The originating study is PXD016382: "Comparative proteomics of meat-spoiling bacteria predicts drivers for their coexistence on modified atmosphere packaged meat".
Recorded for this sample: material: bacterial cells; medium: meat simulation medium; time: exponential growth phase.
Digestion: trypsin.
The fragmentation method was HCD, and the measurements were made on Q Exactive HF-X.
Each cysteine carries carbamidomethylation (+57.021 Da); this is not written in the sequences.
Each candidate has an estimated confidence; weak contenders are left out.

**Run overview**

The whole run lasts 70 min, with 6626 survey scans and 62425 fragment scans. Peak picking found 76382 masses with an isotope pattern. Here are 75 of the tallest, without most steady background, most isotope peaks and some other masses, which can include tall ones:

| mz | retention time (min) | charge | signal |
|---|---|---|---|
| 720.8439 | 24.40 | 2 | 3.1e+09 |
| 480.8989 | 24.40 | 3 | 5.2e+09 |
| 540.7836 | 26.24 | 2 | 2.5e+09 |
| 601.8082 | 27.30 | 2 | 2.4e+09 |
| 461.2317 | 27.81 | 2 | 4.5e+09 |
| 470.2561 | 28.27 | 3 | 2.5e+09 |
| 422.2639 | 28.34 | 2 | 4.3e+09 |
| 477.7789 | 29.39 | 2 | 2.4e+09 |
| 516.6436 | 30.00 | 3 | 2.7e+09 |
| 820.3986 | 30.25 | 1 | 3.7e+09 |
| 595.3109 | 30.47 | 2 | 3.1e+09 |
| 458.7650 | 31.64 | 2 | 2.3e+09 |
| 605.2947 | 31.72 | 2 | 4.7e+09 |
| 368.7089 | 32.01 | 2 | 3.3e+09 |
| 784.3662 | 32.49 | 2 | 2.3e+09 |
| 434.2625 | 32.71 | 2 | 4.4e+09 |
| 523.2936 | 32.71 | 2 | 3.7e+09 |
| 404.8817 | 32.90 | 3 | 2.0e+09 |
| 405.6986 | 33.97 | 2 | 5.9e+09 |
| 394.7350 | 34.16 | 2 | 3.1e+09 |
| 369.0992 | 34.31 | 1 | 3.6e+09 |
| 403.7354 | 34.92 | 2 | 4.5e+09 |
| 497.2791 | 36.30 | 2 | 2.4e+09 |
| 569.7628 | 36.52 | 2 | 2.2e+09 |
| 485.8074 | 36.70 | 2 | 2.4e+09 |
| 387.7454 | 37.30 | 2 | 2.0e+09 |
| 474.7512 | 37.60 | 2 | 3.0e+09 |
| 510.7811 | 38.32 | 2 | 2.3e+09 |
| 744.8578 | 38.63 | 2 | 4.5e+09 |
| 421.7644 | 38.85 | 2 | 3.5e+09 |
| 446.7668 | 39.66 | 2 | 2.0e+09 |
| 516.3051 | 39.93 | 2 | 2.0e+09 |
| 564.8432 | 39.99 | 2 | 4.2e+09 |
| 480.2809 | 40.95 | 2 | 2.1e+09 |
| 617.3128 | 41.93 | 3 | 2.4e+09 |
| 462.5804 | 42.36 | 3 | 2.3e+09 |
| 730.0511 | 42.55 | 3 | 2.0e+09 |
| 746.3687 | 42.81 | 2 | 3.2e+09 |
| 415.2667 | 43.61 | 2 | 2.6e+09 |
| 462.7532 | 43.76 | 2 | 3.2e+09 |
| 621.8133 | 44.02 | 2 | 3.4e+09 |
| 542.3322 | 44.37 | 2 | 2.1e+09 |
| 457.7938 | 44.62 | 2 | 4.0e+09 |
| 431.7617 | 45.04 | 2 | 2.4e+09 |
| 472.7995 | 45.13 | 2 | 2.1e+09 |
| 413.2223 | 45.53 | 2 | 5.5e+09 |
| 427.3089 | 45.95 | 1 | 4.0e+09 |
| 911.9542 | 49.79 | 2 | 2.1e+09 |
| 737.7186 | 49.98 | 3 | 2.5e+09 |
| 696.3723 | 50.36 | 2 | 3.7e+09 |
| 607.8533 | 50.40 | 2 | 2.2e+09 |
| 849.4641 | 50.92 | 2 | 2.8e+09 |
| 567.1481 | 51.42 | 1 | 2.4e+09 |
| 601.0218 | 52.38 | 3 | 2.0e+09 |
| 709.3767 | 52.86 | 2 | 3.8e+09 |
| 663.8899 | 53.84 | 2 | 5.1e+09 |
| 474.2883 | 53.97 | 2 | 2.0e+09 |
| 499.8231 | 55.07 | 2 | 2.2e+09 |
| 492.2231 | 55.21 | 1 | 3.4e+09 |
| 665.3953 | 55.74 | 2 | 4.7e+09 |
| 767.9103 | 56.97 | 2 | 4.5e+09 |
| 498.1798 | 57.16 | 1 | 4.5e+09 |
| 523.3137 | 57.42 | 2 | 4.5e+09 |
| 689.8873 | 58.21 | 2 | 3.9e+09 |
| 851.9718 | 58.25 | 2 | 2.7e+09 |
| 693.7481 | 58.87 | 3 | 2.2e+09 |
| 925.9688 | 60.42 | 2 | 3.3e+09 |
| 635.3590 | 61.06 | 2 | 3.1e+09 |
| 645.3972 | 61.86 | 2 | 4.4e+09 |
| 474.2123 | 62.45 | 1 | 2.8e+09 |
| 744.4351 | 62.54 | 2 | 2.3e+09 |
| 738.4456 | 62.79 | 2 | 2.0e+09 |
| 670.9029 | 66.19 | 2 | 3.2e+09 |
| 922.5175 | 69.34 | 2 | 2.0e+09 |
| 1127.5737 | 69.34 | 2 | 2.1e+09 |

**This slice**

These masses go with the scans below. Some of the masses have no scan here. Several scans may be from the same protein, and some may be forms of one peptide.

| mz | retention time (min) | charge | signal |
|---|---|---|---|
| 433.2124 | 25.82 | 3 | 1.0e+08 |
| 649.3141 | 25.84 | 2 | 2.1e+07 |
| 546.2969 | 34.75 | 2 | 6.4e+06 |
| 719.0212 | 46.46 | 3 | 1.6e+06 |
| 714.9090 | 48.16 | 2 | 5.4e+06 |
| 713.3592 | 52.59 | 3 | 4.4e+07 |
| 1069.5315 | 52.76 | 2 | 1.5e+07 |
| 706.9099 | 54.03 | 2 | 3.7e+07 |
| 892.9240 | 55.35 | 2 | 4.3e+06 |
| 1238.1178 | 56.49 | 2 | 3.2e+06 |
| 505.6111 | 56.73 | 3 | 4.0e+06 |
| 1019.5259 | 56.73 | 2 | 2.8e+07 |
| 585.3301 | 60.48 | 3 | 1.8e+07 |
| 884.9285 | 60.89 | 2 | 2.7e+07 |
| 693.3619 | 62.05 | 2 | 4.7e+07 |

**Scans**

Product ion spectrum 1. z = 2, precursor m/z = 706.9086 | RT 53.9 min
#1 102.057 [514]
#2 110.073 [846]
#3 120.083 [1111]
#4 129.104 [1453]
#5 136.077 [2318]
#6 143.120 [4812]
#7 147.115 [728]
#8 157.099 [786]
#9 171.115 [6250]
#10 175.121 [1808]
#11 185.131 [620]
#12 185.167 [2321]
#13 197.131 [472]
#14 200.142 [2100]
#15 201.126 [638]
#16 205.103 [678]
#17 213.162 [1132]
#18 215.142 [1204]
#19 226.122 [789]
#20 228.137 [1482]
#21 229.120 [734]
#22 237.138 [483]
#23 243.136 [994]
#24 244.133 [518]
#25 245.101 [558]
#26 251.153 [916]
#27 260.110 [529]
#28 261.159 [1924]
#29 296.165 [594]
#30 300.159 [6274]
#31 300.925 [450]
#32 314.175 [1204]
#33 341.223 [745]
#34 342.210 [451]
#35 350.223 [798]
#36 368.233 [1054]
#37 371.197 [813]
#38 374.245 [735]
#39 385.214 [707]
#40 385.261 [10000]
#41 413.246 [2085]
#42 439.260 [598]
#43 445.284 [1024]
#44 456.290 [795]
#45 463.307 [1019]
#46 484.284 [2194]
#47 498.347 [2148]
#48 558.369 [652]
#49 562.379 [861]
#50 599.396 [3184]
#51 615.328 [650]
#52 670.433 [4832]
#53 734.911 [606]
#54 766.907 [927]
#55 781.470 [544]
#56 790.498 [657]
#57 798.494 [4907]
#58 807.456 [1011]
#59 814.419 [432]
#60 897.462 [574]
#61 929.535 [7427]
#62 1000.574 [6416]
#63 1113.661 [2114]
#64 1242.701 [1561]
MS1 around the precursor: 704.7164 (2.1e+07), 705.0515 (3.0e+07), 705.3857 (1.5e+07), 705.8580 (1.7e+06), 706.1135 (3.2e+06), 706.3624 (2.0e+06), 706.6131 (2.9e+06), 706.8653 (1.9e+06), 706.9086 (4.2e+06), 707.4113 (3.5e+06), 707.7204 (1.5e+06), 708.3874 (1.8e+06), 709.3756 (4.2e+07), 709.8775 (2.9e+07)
Top hit: AVELAMQATIPLR
Certainty: secure
From: Aspartokinase (dapG, A0AAW9K5G3)
Explained peaks:
  385.26 y3
  929.54 y8
  1000.57 y9
  300.16 b3
  171.12 b2
  798.49 y7
  670.43 y6
  143.12 a2
  599.40 y5
  484.28 b5
  498.35 y4
  1113.66 y10
  413.25 b4
  175.12 y1
  1242.70 y11
  215.14 TI internal
  314.18 ELA internal
  368.23 y3-NH3
  243.14 EL internal
  456.29 a5
  229.12 VE internal
  615.33 b6
  201.13 VE-CO internal
  185.13 LA internal
  296.17 ELA-H2O internal
  897.46 b9-H2O
  781.47 y7-NH3
  260.11 MQ internal
  102.06 E immonium
  197.13 TI-H2O internal
  342.21 VEL internal
  814.42 b8

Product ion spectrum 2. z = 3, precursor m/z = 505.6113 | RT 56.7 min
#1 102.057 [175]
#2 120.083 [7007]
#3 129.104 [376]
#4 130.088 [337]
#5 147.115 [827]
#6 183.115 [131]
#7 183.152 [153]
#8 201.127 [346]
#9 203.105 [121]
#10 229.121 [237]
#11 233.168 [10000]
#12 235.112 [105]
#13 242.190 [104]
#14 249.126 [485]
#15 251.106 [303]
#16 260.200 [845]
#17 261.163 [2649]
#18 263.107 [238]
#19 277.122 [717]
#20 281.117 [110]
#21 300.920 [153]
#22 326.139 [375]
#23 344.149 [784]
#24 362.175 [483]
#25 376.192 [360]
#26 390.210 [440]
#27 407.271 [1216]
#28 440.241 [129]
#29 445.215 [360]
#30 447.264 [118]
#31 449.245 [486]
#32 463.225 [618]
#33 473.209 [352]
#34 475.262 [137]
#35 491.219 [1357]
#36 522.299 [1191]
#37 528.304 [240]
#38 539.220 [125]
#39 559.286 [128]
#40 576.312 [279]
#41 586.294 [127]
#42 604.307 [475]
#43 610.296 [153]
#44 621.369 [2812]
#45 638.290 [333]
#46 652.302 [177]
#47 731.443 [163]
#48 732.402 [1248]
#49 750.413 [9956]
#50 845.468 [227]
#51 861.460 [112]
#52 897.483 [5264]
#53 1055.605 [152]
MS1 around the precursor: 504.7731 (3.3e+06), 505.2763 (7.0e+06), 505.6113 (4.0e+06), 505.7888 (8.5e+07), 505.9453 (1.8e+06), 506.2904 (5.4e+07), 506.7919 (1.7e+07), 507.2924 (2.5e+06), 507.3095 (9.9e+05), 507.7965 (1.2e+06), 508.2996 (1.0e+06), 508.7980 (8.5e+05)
Top hit: VETEPIFEFFKK at M+1
Certainty: uncertain
From: Aspartokinase (dapG, A0AAW9K5G3), if the peptide is right
Explained peaks:
  120.08 F immonium
  147.12 y1
  129.10 y1-H2O
  201.13 a2
  130.09 y1-NH3
  528.30 y8++
  229.12 b2
  845.47 y6
  102.06 E immonium
  1055.61 y8

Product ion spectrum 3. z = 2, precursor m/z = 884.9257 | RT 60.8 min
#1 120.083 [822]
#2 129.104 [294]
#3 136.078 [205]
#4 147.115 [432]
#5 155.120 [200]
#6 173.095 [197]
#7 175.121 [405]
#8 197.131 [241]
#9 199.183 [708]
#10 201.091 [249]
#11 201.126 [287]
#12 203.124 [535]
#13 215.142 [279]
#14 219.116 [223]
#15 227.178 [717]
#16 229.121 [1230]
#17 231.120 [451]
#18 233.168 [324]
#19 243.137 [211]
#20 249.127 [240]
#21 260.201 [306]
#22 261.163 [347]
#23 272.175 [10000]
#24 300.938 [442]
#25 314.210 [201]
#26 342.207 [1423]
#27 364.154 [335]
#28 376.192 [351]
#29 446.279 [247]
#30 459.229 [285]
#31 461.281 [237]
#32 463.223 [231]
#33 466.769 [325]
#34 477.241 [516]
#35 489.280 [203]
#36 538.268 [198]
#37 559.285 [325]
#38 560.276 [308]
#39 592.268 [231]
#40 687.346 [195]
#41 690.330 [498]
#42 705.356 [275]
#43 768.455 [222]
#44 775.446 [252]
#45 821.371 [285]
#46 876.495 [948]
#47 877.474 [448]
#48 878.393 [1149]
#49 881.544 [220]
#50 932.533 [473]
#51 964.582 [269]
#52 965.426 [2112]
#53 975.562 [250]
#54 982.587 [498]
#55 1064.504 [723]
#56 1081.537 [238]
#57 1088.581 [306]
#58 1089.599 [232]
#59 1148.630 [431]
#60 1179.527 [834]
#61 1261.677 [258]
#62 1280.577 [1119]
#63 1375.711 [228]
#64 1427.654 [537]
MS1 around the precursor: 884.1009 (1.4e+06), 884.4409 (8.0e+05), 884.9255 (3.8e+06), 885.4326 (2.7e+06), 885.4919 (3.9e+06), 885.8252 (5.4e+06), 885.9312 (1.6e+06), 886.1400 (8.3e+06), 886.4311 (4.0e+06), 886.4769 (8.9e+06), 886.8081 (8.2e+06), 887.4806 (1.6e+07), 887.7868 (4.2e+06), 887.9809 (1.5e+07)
Top hit: IDIFTDVSGMMTADPR
Certainty: secure
From: Aspartokinase (dapG, A0AAW9K5G3)
Explained peaks:
  272.18 y2
  965.43 y9
  342.21 b3
  229.12 b2
  878.39 y8
  1280.58 y12
  1179.53 y11
  120.08 F immonium
  1064.50 y10
  1427.65 y13
  477.24 DIFT internal
  690.33 y6
  175.12 y1
  376.19 DIF internal
  261.16 IF internal
  364.15 FTD internal
  559.29 y5
  233.17 IF-CO internal
  201.13 a2
  821.37 y7
  705.36 b6
  249.13 FT internal
  461.28 a4
  463.22 FTDV internal
  489.28 b4
  314.21 a3
  173.10 TA internal
  687.35 b6-H2O
Probably co-isolated: IIVFGHTITPSLNGDNVTTDLWIK (3+), giving y1 147.12, b2 227.18, y2 260.20, y3 446.28, b7 768.46, y6 775.45, y7 876.50, y8 975.56, b9 982.59, y12 1375.71

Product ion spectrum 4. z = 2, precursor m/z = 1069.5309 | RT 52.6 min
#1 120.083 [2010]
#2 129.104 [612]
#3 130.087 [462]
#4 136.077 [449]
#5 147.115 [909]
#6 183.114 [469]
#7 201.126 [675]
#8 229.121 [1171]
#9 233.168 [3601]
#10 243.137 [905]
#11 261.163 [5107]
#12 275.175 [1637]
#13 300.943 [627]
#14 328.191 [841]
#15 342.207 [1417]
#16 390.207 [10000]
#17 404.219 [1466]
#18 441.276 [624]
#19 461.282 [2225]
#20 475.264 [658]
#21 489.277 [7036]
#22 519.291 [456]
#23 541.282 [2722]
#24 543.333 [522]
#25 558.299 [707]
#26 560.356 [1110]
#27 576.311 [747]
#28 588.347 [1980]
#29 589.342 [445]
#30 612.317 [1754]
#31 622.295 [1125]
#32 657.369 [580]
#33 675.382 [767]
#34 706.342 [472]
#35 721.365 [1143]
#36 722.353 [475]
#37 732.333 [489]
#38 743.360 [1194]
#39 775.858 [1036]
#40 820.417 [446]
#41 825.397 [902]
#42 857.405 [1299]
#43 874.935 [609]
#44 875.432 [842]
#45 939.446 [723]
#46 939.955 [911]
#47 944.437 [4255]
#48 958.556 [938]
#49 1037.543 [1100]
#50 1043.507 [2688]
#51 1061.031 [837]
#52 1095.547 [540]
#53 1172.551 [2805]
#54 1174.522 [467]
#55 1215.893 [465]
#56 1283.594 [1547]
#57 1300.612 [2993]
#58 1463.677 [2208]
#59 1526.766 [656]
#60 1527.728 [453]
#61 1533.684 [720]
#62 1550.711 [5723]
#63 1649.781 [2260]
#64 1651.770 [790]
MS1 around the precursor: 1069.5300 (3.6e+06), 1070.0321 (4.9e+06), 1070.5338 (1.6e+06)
Top hit: FLEVVSYQEVSNMAHEGAK
Certainty: secure
From: Aspartokinase (dapG, A0AAW9K5G3)
Explained peaks:
  390.21 b3
  489.28 b4
  1550.71 y14
  261.16 b2
  944.44 y9
  233.17 a2
  1300.61 y12
  1172.55 y11
  541.28 y5
  1043.51 y10
  1649.78 y15
  461.28 a4
  1463.68 y13
  120.08 F immonium
  588.35 b5
  612.32 y6
  275.18 y3
  1283.59 y12-NH3
  404.22 y4
  342.21 LEV internal
  857.41 y8
  743.36 y7
  229.12 EV internal
  560.36 a5
  775.86 y14++
  939.96 y17++ 13C
  147.12 y1
  243.14 LE internal
  825.40 y15++
  875.43 y16++ 13C
  328.19 EVV internal
  675.38 b6
  939.45 y17++
  1533.68 y14-NH3
  201.13 y2-NH3
  441.28 LEVV internal
  129.10 y1-H2O
  874.94 y16++
  657.37 b6-H2O
  1095.55 b9
  130.09 y1-NH3
  136.08 Y immonium

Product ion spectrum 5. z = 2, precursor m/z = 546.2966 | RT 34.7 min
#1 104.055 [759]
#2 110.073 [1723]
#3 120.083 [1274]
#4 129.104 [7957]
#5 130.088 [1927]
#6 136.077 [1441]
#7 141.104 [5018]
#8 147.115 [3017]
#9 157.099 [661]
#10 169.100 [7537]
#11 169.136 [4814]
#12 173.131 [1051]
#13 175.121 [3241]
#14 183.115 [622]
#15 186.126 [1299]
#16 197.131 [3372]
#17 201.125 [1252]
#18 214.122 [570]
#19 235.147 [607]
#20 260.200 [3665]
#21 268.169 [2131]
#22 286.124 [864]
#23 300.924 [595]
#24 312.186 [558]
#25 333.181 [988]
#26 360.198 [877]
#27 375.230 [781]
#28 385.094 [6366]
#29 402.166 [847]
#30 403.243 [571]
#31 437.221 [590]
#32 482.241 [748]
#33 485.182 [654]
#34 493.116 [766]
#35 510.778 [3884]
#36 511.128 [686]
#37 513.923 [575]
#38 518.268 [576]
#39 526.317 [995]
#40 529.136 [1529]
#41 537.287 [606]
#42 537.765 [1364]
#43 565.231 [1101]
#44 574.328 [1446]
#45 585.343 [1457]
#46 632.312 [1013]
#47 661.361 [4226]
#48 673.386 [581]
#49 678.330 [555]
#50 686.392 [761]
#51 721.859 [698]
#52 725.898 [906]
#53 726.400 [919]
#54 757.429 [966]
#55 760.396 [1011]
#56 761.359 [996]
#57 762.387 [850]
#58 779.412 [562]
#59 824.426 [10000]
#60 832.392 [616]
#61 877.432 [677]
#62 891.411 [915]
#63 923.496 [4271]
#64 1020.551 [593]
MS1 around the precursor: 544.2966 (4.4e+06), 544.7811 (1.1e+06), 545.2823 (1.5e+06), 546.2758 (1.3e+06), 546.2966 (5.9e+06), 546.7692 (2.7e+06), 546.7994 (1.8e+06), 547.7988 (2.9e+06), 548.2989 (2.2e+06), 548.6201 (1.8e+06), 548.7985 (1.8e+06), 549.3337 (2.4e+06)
Top hit: KSMIEQDIK
Certainty: uncertain
From: Citrate lyase alpha chain (citF, A0AAW8RDZ9), if the peptide is right
Explained peaks:
  129.10 y1-H2O
  260.20 y2
  147.12 y1
  130.09 y1-NH3
  632.31 y5
  375.23 y3
  104.06 M immonium
  482.24 y8++
  832.39 b7
  537.29 prec-H2O++

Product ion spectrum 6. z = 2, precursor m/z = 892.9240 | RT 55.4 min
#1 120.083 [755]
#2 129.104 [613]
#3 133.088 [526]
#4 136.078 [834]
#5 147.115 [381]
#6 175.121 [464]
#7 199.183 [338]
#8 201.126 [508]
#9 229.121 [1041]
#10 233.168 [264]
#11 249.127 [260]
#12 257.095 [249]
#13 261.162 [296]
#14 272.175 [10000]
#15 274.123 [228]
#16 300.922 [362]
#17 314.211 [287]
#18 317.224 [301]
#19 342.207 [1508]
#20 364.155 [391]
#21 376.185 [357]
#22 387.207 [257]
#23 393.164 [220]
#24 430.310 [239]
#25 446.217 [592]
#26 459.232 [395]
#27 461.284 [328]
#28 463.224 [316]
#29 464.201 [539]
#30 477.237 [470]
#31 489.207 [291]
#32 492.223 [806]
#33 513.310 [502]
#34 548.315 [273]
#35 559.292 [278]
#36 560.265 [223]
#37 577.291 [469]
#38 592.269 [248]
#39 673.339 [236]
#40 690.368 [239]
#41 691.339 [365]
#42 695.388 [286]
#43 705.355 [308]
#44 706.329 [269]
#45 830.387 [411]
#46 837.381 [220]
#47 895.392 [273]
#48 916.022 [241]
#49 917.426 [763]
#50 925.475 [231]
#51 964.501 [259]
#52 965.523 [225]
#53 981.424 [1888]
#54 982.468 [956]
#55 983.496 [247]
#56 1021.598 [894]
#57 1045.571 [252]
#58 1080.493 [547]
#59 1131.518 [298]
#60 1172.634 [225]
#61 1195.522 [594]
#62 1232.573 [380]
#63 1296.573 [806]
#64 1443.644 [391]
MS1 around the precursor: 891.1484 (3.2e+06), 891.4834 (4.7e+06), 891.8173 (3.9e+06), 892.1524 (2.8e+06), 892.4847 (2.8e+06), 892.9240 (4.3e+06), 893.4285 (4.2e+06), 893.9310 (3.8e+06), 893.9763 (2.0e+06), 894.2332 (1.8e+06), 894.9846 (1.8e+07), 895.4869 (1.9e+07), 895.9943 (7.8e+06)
Against scan 3, this peptide measures about 16.00 Da heavier. Shared peaks include scan 3's b2, b3, b6, y1, y2 and y5. Moved by the same mass: that scan's y6 to 706.33, y9 to 981.42, y10 to 1080.49, y11 to 1195.52, y12 to 1296.57.
Top hit: IDIFTDVSGMM[+15.9949]TADPR
Certainty: probable
From: Aspartokinase (dapG, A0AAW9K5G3)
Explained peaks:
  272.18 y2
  981.42 y9
  342.21 b3
  229.12 b2
  1296.57 y12
  917.43 y9-CH4SO
  120.08 F immonium
  1195.52 y11
  1080.49 y10
  201.13 a2
  175.12 y1
  364.16 FTD internal
  1443.64 y13
  1232.57 y12-CH4SO
  463.22 FTDV internal
  705.36 b6
  261.16 IF internal
  314.21 a3
  559.29 y5
  706.33 y6
  233.17 IF-CO internal
  249.13 FT internal
  387.21 y3

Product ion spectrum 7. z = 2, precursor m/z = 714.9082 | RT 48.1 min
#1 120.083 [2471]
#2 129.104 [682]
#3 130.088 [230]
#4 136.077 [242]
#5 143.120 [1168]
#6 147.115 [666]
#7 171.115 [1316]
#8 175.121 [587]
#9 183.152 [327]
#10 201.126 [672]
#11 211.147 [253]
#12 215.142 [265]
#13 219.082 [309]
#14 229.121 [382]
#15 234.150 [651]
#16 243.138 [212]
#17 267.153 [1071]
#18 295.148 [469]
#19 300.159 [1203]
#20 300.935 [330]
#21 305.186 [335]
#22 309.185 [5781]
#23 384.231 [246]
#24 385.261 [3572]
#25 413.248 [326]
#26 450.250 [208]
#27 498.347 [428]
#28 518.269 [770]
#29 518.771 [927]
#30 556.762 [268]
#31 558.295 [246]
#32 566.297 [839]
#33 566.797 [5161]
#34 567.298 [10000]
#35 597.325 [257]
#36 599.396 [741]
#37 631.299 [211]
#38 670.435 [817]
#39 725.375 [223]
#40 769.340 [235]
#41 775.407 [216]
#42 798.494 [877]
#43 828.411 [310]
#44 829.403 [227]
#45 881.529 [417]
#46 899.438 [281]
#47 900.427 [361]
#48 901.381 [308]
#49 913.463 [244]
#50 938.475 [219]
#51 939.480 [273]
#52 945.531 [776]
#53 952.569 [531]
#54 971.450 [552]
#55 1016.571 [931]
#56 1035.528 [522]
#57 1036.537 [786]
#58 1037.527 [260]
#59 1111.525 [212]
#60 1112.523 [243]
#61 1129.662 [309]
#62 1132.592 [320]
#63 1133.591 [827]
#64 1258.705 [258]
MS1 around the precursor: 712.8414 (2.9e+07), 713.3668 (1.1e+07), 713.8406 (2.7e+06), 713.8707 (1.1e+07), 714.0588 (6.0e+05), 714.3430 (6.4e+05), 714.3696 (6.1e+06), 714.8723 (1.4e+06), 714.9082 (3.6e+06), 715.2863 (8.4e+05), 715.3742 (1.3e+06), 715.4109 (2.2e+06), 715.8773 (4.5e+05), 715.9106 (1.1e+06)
Relative to scan 1, the neutral mass is about 16.00 Da heavier. Shared peaks include that scan's b3, b4, y1, y3, y4, y5, y6 and y7. Moved by the same mass: that scan's y8 to 945.53, y9 to 1016.57, y10 to 1129.66, y11 to 1258.71.
Top hit: AVELAM[+15.9949]QATIPLR
Certainty: secure
From: Aspartokinase (dapG, A0AAW9K5G3)
Explained peaks:
  385.26 y3
  171.12 b2
  300.16 b3
  143.12 a2
  1016.57 y9
  798.49 y7
  670.44 y6
  945.53 y8
  599.40 y5
  175.12 y1
  952.57 y9-CH4SO
  498.35 y4
  881.53 y8-CH4SO
  413.25 b4
  1129.66 y10
  1258.71 y11
  913.46 b9-H2O

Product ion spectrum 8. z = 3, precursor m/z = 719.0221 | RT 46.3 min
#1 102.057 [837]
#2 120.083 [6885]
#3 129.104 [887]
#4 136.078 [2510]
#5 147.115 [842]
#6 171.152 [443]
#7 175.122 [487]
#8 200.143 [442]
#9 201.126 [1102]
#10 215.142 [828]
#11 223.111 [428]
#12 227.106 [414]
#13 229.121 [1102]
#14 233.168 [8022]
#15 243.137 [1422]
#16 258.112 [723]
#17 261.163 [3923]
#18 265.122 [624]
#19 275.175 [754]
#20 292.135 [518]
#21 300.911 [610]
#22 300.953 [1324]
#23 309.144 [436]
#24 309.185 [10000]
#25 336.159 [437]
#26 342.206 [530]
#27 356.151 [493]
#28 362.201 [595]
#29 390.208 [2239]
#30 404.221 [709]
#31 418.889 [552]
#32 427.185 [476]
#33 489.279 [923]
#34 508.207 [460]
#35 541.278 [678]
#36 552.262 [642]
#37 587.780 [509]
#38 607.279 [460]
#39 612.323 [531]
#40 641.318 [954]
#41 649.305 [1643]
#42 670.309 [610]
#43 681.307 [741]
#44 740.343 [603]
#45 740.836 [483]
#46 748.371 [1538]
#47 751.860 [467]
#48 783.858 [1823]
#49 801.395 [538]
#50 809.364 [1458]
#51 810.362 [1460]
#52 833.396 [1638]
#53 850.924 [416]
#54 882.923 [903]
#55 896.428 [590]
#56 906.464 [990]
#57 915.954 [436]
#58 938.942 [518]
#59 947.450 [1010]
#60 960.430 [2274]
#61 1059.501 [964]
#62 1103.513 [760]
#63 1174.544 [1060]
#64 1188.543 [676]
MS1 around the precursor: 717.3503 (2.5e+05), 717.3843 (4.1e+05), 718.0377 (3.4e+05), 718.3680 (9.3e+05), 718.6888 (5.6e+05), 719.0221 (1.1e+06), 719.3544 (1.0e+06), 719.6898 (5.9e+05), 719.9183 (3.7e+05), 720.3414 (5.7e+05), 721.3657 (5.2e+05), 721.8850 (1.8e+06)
Top hit: FLEVVSYQEVSNM[+15.9949]AHEGAK at M+1
Certainty: secure
From: Aspartokinase (dapG, A0AAW9K5G3)
Explained peaks:
  233.17 a2
  120.08 F immonium
  261.16 b2
  136.08 Y immonium
  960.43 y9
  390.21 b3
  783.86 y14++
  833.40 y15++
  243.14 LE internal
  201.13 y2-NH3
  229.12 EV internal
  947.45 y17++
  1059.50 y10
  489.28 b4
  882.92 y16++
  129.10 y1-H2O
  147.12 y1
  102.06 E immonium
  215.14 LE-CO internal
  275.18 y3
  258.11 QE internal
  404.22 y4
  541.28 y5
  1188.54 y11
  740.34 y13++
  801.40 y15-CH4SO++
  612.32 y6
  342.21 LEV internal
  938.94 y17-NH3++
  292.14 YQ internal
  751.86 y14-CH4SO++
  508.21 SYQE internal
  200.14 y2-H2O
  850.92 y16-CH4SO++

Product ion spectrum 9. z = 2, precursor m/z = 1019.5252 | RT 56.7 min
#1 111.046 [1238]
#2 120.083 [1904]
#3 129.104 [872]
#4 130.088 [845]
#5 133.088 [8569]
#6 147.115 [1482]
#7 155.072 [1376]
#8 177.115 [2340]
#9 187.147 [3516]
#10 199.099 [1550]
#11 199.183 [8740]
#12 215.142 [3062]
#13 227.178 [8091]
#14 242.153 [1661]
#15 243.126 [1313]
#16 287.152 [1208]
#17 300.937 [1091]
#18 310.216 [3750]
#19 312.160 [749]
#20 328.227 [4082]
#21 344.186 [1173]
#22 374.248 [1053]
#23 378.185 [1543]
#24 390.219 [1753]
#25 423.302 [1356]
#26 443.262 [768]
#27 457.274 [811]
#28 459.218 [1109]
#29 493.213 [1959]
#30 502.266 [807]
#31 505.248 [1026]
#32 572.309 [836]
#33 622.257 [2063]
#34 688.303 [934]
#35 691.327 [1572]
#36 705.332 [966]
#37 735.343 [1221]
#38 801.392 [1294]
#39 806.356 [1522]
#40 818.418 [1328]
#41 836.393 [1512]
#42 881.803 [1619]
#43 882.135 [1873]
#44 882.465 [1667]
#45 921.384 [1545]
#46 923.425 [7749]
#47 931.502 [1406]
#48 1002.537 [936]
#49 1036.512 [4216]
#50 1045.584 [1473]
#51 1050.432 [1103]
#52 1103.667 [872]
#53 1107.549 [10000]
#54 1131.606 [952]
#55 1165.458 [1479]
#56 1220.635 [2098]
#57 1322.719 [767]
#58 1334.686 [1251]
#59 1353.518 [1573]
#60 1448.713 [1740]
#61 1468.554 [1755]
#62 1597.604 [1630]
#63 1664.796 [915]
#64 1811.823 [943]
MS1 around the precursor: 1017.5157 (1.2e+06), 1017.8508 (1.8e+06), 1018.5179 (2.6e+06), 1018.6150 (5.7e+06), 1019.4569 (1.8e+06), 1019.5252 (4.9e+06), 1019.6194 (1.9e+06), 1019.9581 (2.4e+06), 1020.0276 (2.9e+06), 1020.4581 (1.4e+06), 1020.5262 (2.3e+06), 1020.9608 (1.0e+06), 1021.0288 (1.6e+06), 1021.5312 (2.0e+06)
Top hit: IIFSENNIAISTLEDCAK
Certainty: secure
From: Aspartokinase (dapG, A0AAW9K5G3)
Explained peaks:
  1107.55 y10
  199.18 a2
  227.18 b2
  923.43 y8
  1036.51 y9
  187.15 TL-CO internal
  215.14 TL internal
  1220.64 y11
  622.26 y5
  493.21 y4
  120.08 F immonium
  1448.71 y13
  378.19 y3
  836.39 y7
  147.12 y1
  931.50 b8
  818.42 b7
  801.39 b7-NH3
  1334.69 y12
  735.34 y6
  344.19 TLE internal
  459.22 TLED internal
  374.25 b3
  1002.54 b9
  1664.80 y15
  129.10 y1-H2O
  130.09 y1-NH3
  572.31 b5-H2O

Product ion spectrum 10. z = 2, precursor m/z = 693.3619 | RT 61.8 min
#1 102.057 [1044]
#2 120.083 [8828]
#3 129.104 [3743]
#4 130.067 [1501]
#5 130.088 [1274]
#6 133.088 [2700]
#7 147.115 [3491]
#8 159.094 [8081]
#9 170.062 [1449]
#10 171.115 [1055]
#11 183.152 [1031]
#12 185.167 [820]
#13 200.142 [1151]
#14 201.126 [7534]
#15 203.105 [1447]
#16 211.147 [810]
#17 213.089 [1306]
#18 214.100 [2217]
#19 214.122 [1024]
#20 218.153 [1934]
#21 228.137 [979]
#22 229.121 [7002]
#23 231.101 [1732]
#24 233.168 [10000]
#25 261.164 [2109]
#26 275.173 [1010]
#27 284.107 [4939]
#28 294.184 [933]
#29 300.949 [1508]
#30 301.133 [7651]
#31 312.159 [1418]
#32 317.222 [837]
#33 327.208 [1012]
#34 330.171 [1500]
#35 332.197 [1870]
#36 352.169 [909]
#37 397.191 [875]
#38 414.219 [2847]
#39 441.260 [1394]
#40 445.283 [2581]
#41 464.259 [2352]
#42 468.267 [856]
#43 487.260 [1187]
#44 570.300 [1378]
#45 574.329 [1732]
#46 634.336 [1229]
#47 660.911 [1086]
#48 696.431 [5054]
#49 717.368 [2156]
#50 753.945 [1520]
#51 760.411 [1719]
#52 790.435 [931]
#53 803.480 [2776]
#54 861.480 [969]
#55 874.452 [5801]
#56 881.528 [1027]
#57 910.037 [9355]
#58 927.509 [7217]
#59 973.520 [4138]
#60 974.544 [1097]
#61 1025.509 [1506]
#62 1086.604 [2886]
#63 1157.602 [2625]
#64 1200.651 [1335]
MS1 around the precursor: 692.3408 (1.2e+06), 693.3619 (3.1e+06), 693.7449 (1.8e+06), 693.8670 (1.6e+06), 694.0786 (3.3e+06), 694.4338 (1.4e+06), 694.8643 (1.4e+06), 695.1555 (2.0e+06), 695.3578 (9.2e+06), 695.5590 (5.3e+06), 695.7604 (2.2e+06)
Top hit: VETEPIFEFFK
Certainty: secure
From: Aspartokinase (dapG, A0AAW9K5G3)
Explained peaks:
  120.08 F immonium
  201.13 a2
  927.51 y7
  229.12 b2
  129.10 y1-H2O
  147.12 y1
  1157.60 y9
  464.26 y7++
  717.37 y5
  330.17 b3
  312.16 b3-H2O
  441.26 y3
  570.30 y4
  130.09 y1-NH3
  634.34 PIFEF internal
  487.26 EPIF internal
  102.06 E immonium
  294.18 y2

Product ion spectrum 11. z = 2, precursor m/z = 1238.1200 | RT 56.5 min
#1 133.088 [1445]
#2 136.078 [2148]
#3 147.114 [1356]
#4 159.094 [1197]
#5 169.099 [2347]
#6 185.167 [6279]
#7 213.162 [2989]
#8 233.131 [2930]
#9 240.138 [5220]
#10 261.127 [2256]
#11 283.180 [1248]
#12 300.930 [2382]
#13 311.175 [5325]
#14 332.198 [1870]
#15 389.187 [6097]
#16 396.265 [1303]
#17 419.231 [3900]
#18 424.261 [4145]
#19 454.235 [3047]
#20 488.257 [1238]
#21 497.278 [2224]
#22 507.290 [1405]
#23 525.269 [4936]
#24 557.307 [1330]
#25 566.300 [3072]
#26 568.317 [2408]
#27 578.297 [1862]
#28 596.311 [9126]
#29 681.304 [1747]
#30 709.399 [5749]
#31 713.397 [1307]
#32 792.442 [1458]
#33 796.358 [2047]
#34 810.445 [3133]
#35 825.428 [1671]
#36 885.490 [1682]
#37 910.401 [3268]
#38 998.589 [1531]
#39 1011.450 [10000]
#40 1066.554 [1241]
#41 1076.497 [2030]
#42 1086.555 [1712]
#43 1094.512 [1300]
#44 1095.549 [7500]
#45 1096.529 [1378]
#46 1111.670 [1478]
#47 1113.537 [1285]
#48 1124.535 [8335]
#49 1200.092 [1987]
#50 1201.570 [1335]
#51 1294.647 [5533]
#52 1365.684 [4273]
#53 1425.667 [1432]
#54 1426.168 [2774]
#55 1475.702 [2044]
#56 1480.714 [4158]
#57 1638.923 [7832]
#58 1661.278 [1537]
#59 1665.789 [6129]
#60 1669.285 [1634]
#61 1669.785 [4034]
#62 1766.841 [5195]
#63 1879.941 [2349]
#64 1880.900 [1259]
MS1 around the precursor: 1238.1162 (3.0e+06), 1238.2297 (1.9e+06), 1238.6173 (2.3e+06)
Top hit: N[+0.9840]GLPAAALTGQDAGIITNDDFSNAK
Certainty: secure
From: Aspartokinase (dapG, A0AAW9K5G3)
Explained peaks:
  1011.45 y9
  596.31 b7
  1124.54 y10
  1095.55 y22++
  1665.79 y16
  709.40 b8
  1294.65 y12
  311.18 PAAA internal
  240.14 PAA internal
  1766.84 y17
  525.27 b6
  1365.68 y13
  1480.71 y14
  424.26 PAAAL internal
  419.23 y4
  910.40 y8
  810.45 b9
  566.30 y5
  454.24 b5
  568.32 a7
  1879.94 y18
  169.10 PA internal
  497.28 a6
  796.36 y7
  332.20 y3
  578.30 b7-H2O
  1086.56 y22-H2O++
  792.44 b9-H2O
  147.11 y1

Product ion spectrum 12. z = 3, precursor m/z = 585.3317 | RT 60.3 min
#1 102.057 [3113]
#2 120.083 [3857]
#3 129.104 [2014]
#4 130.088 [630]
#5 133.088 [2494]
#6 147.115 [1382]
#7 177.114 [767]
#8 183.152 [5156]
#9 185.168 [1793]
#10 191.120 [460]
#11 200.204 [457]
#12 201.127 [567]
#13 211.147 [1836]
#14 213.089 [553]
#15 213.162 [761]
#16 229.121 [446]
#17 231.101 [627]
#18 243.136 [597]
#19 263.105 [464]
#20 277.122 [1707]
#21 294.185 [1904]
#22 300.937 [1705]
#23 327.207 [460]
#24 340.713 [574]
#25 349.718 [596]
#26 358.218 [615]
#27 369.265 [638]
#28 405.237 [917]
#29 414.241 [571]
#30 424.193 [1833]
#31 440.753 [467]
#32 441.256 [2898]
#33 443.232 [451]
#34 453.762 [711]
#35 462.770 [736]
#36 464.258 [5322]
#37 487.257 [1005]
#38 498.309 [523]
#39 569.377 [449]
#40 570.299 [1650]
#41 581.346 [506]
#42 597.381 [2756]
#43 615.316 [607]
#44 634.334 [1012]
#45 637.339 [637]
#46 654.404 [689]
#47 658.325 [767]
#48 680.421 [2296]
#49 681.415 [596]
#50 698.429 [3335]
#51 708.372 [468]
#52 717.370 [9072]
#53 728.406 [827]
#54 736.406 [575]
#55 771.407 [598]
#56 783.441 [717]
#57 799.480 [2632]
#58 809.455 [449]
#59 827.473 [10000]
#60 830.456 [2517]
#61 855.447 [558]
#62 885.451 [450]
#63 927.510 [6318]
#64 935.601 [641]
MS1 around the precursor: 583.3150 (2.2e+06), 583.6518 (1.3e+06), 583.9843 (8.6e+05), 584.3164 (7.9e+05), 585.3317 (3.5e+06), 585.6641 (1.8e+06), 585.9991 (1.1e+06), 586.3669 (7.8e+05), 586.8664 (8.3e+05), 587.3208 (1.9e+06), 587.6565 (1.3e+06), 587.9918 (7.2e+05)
Against scan 10, this peptide measures about 368.26 Da heavier. The peaks in common include scan 10's y1, y2, y3, y4, y5, y7 and y7++. Shifted by that mass: that scan's b2 to 597.38 (b5 here), b3 to 698.43 (b6 here).
Top hit: VLRVETEPIFEFFK
Certainty: secure
From: Aspartokinase (dapG, A0AAW9K5G3)
Explained peaks:
  827.47 b7
  717.37 y5
  927.51 y7
  464.26 y7++
  183.15 PI-CO internal
  120.08 F immonium
  698.43 b6
  102.06 E immonium
  441.26 y3
  597.38 b5
  799.48 a7
  830.46 y6
  680.42 b6-H2O
  129.10 y1-H2O
  294.19 y2
  211.15 PI internal
  424.19 FEF internal
  185.17 a2
  277.12 FE internal
  570.30 y4
  147.12 y1
  634.33 PIFEF internal
  405.24 b7-H2O++
  213.16 b2
  462.77 b8++
  453.76 b8-H2O++
  369.27 b3
  130.09 y1-NH3
  231.10 ET internal
  358.22 PIF internal
  771.41 y12++
  349.72 b6++
  340.71 b6-H2O++
  414.24 b7++
  201.13 VE-CO internal
  213.09 ET-H2O internal
  498.31 LRVE internal
  809.46 b7-H2O
  229.12 VE internal

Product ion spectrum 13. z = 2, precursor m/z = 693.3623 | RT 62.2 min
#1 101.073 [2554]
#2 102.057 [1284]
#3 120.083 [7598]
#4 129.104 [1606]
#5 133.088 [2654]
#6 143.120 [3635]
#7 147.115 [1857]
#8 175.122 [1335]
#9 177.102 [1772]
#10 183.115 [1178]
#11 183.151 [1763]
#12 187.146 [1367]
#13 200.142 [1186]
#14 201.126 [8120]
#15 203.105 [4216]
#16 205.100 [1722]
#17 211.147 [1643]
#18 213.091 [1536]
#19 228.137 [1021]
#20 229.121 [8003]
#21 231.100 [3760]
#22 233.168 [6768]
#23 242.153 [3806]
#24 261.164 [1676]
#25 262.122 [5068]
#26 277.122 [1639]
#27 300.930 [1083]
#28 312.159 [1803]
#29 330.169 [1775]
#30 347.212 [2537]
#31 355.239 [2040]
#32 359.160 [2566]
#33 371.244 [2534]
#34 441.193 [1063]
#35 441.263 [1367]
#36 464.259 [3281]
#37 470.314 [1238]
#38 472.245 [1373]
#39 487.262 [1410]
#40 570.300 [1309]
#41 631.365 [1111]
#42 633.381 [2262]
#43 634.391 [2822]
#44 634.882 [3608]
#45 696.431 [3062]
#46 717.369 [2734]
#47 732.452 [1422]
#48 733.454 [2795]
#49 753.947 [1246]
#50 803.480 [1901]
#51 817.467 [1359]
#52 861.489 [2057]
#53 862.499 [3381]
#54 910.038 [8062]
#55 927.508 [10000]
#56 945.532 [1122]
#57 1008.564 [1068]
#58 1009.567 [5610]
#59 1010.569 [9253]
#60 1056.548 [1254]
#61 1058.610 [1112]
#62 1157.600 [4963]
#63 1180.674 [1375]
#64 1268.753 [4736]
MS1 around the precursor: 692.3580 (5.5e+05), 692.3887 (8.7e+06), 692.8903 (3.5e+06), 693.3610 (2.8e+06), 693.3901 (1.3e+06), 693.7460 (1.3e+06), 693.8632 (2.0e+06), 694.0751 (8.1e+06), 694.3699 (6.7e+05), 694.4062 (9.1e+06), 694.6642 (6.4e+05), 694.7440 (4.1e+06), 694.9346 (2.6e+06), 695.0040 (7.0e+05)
Same precursor as scan 10 and at about the same time. The peaks in common include that scan's b2, b3, y1, y4, y5, y7, y7++ and y9.
Top hit: VETEPIFEFFK
Certainty: secure
From: Aspartokinase (dapG, A0AAW9K5G3)
Explained peaks:
  927.51 y7
  201.13 a2
  229.12 b2
  120.08 F immonium
  1157.60 y9
  464.26 y7++
  717.37 y5
  147.12 y1
  312.16 b3-H2O
  330.17 b3
  129.10 y1-H2O
  487.26 EPIF internal
  570.30 y4
  102.06 E immonium
  1056.55 y8
Probably co-isolated: TEQLIQVPLLQSVIHYAK (3+), giving b2 231.10, b3 359.16, b4 472.25, y5 631.37, y7 817.47, y8 945.53, y9 1058.61, y11 1268.75

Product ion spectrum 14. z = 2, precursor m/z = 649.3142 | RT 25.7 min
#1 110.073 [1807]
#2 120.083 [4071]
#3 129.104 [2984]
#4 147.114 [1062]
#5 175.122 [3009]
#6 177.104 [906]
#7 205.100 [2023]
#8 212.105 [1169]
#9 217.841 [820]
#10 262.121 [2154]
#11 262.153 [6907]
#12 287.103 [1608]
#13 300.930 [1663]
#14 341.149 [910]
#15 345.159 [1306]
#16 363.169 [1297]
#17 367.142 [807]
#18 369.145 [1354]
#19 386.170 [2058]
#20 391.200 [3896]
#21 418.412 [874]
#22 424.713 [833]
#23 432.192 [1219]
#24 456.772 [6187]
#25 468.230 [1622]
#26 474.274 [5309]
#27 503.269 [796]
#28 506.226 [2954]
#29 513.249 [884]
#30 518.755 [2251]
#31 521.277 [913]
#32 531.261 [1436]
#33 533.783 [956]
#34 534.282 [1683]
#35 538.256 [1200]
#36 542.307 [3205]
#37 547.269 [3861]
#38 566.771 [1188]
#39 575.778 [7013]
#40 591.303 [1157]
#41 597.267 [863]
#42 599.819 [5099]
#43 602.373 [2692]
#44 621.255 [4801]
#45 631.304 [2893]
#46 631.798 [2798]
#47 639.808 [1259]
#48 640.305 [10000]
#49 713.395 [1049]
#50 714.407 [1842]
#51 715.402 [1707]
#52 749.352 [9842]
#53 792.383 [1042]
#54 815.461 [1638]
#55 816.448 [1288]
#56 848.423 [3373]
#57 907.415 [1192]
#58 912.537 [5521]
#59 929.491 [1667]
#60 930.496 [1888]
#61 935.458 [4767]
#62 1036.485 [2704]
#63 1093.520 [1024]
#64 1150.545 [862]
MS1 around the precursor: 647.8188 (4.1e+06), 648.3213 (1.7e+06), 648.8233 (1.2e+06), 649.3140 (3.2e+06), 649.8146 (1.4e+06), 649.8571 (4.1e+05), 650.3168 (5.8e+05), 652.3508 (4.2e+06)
Top hit: FGGTSVKDDESR
Certainty: secure
From: Aspartokinase (dapG, A0AAW9K5G3)
Explained peaks:
  640.31 prec-H2O++
  749.35 y6
  575.78 y11++
  262.15 y2
  621.26 y5
  935.46 y8
  120.08 F immonium
  391.20 y3
  547.27 y10++
  848.42 y7
  175.12 y1
  506.23 y4
  1036.49 y9
  518.76 y9++
  262.12 b3
  205.10 b2
  468.23 y8++
  531.26 b6-H2O
  345.16 b4-H2O
  363.17 b4
  432.19 b5-H2O
  538.26 y10-H2O++
  907.42 b9
  566.77 y11-H2O++
  1093.52 y10
  177.10 a2
  1150.55 y11
  424.71 y7++

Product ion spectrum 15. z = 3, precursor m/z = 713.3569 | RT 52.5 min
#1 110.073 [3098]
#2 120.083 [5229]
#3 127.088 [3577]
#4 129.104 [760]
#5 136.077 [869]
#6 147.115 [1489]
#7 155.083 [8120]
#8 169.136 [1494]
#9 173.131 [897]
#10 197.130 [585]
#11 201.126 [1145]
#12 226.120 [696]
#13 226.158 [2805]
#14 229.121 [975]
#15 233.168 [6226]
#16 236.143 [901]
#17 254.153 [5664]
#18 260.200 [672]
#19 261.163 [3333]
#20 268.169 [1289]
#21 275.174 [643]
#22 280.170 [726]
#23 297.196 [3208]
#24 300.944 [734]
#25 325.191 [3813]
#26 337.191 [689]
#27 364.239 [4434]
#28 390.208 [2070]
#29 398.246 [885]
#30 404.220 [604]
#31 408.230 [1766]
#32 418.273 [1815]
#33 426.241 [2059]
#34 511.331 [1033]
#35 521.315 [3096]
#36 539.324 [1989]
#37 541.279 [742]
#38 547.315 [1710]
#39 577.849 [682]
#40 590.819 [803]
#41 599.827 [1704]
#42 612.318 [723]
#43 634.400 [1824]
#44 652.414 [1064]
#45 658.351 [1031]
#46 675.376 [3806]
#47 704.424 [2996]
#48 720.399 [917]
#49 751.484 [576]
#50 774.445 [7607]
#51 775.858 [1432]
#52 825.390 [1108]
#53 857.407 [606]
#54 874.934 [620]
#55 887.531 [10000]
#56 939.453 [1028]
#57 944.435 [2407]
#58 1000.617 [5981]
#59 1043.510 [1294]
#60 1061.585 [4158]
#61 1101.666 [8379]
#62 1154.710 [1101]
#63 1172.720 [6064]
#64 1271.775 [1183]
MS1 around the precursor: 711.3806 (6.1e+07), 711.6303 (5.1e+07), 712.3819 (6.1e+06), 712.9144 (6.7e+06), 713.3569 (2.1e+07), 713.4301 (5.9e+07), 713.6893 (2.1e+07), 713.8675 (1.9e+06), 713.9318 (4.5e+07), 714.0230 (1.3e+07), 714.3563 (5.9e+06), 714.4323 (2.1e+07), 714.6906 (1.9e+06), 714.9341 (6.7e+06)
Same neutral mass as scan 4, in a different charge state and at about the same time. Shared peaks include that scan's y6, y8, y9, y10, y14++, y15++, y16++ and y17++.
Top hit: FLEVVSYQEVSNMAHEGAK
Certainty: secure
From: Aspartokinase (dapG, A0AAW9K5G3)
Explained peaks:
  233.17 a2
  120.08 F immonium
  675.38 b6
  261.16 b2
  110.07 H immonium
  944.44 y9
  390.21 b3
  147.12 y1
  775.86 y14++
  1043.51 y10
  201.13 y2-NH3
  825.39 y15++
  939.45 y17++
  136.08 Y immonium
  129.10 y1-H2O
  541.28 y5
  612.32 y6
  275.17 y3
  874.93 y16++
  857.41 y8
  404.22 y4

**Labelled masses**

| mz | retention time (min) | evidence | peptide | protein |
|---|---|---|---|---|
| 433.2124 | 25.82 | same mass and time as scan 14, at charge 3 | FGGTSVKDDESR | dapG |
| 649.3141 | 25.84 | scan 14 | FGGTSVKDDESR | dapG |
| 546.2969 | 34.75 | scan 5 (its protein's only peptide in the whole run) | KSMIEQDIK (uncertain) | citF, if the peptide is right (rests on one peptide) |
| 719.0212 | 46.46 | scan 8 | FLEVVSYQEVSNM[+15.9949]AHEGAK at M+1 | dapG |
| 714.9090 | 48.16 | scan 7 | AVELAM[+15.9949]QATIPLR | dapG |
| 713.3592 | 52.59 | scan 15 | FLEVVSYQEVSNMAHEGAK | dapG |
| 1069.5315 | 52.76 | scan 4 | FLEVVSYQEVSNMAHEGAK | dapG |
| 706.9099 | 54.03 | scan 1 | AVELAMQATIPLR | dapG |
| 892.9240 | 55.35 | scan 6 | IDIFTDVSGMM[+15.9949]TADPR | dapG |
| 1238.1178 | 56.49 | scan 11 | N[+0.9840]GLPAAALTGQDAGIITNDDFSNAK | dapG |
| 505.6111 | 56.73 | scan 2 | VETEPIFEFFKK at M+1 (only a guess) | dapG, if the peptide is right |
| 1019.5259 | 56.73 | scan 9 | IIFSENNIAISTLEDCAK | dapG |
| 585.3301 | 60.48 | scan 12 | VLRVETEPIFEFFK | dapG |
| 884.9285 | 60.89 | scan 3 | IDIFTDVSGMMTADPR | dapG |
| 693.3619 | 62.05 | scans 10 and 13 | VETEPIFEFFK | dapG |

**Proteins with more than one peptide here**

- Scans 1, 3, 4, 6, 7, 8, 9, 10, 11, 12, 13, 14 and 15: 8 peptides of Aspartokinase (dapG, A0AAW9K5G3). These scans cover residues 8-19, 93-131, 174-189, 196-214, 220-232 and 319-336 of its 396 residues. Scan 2 may belong here too.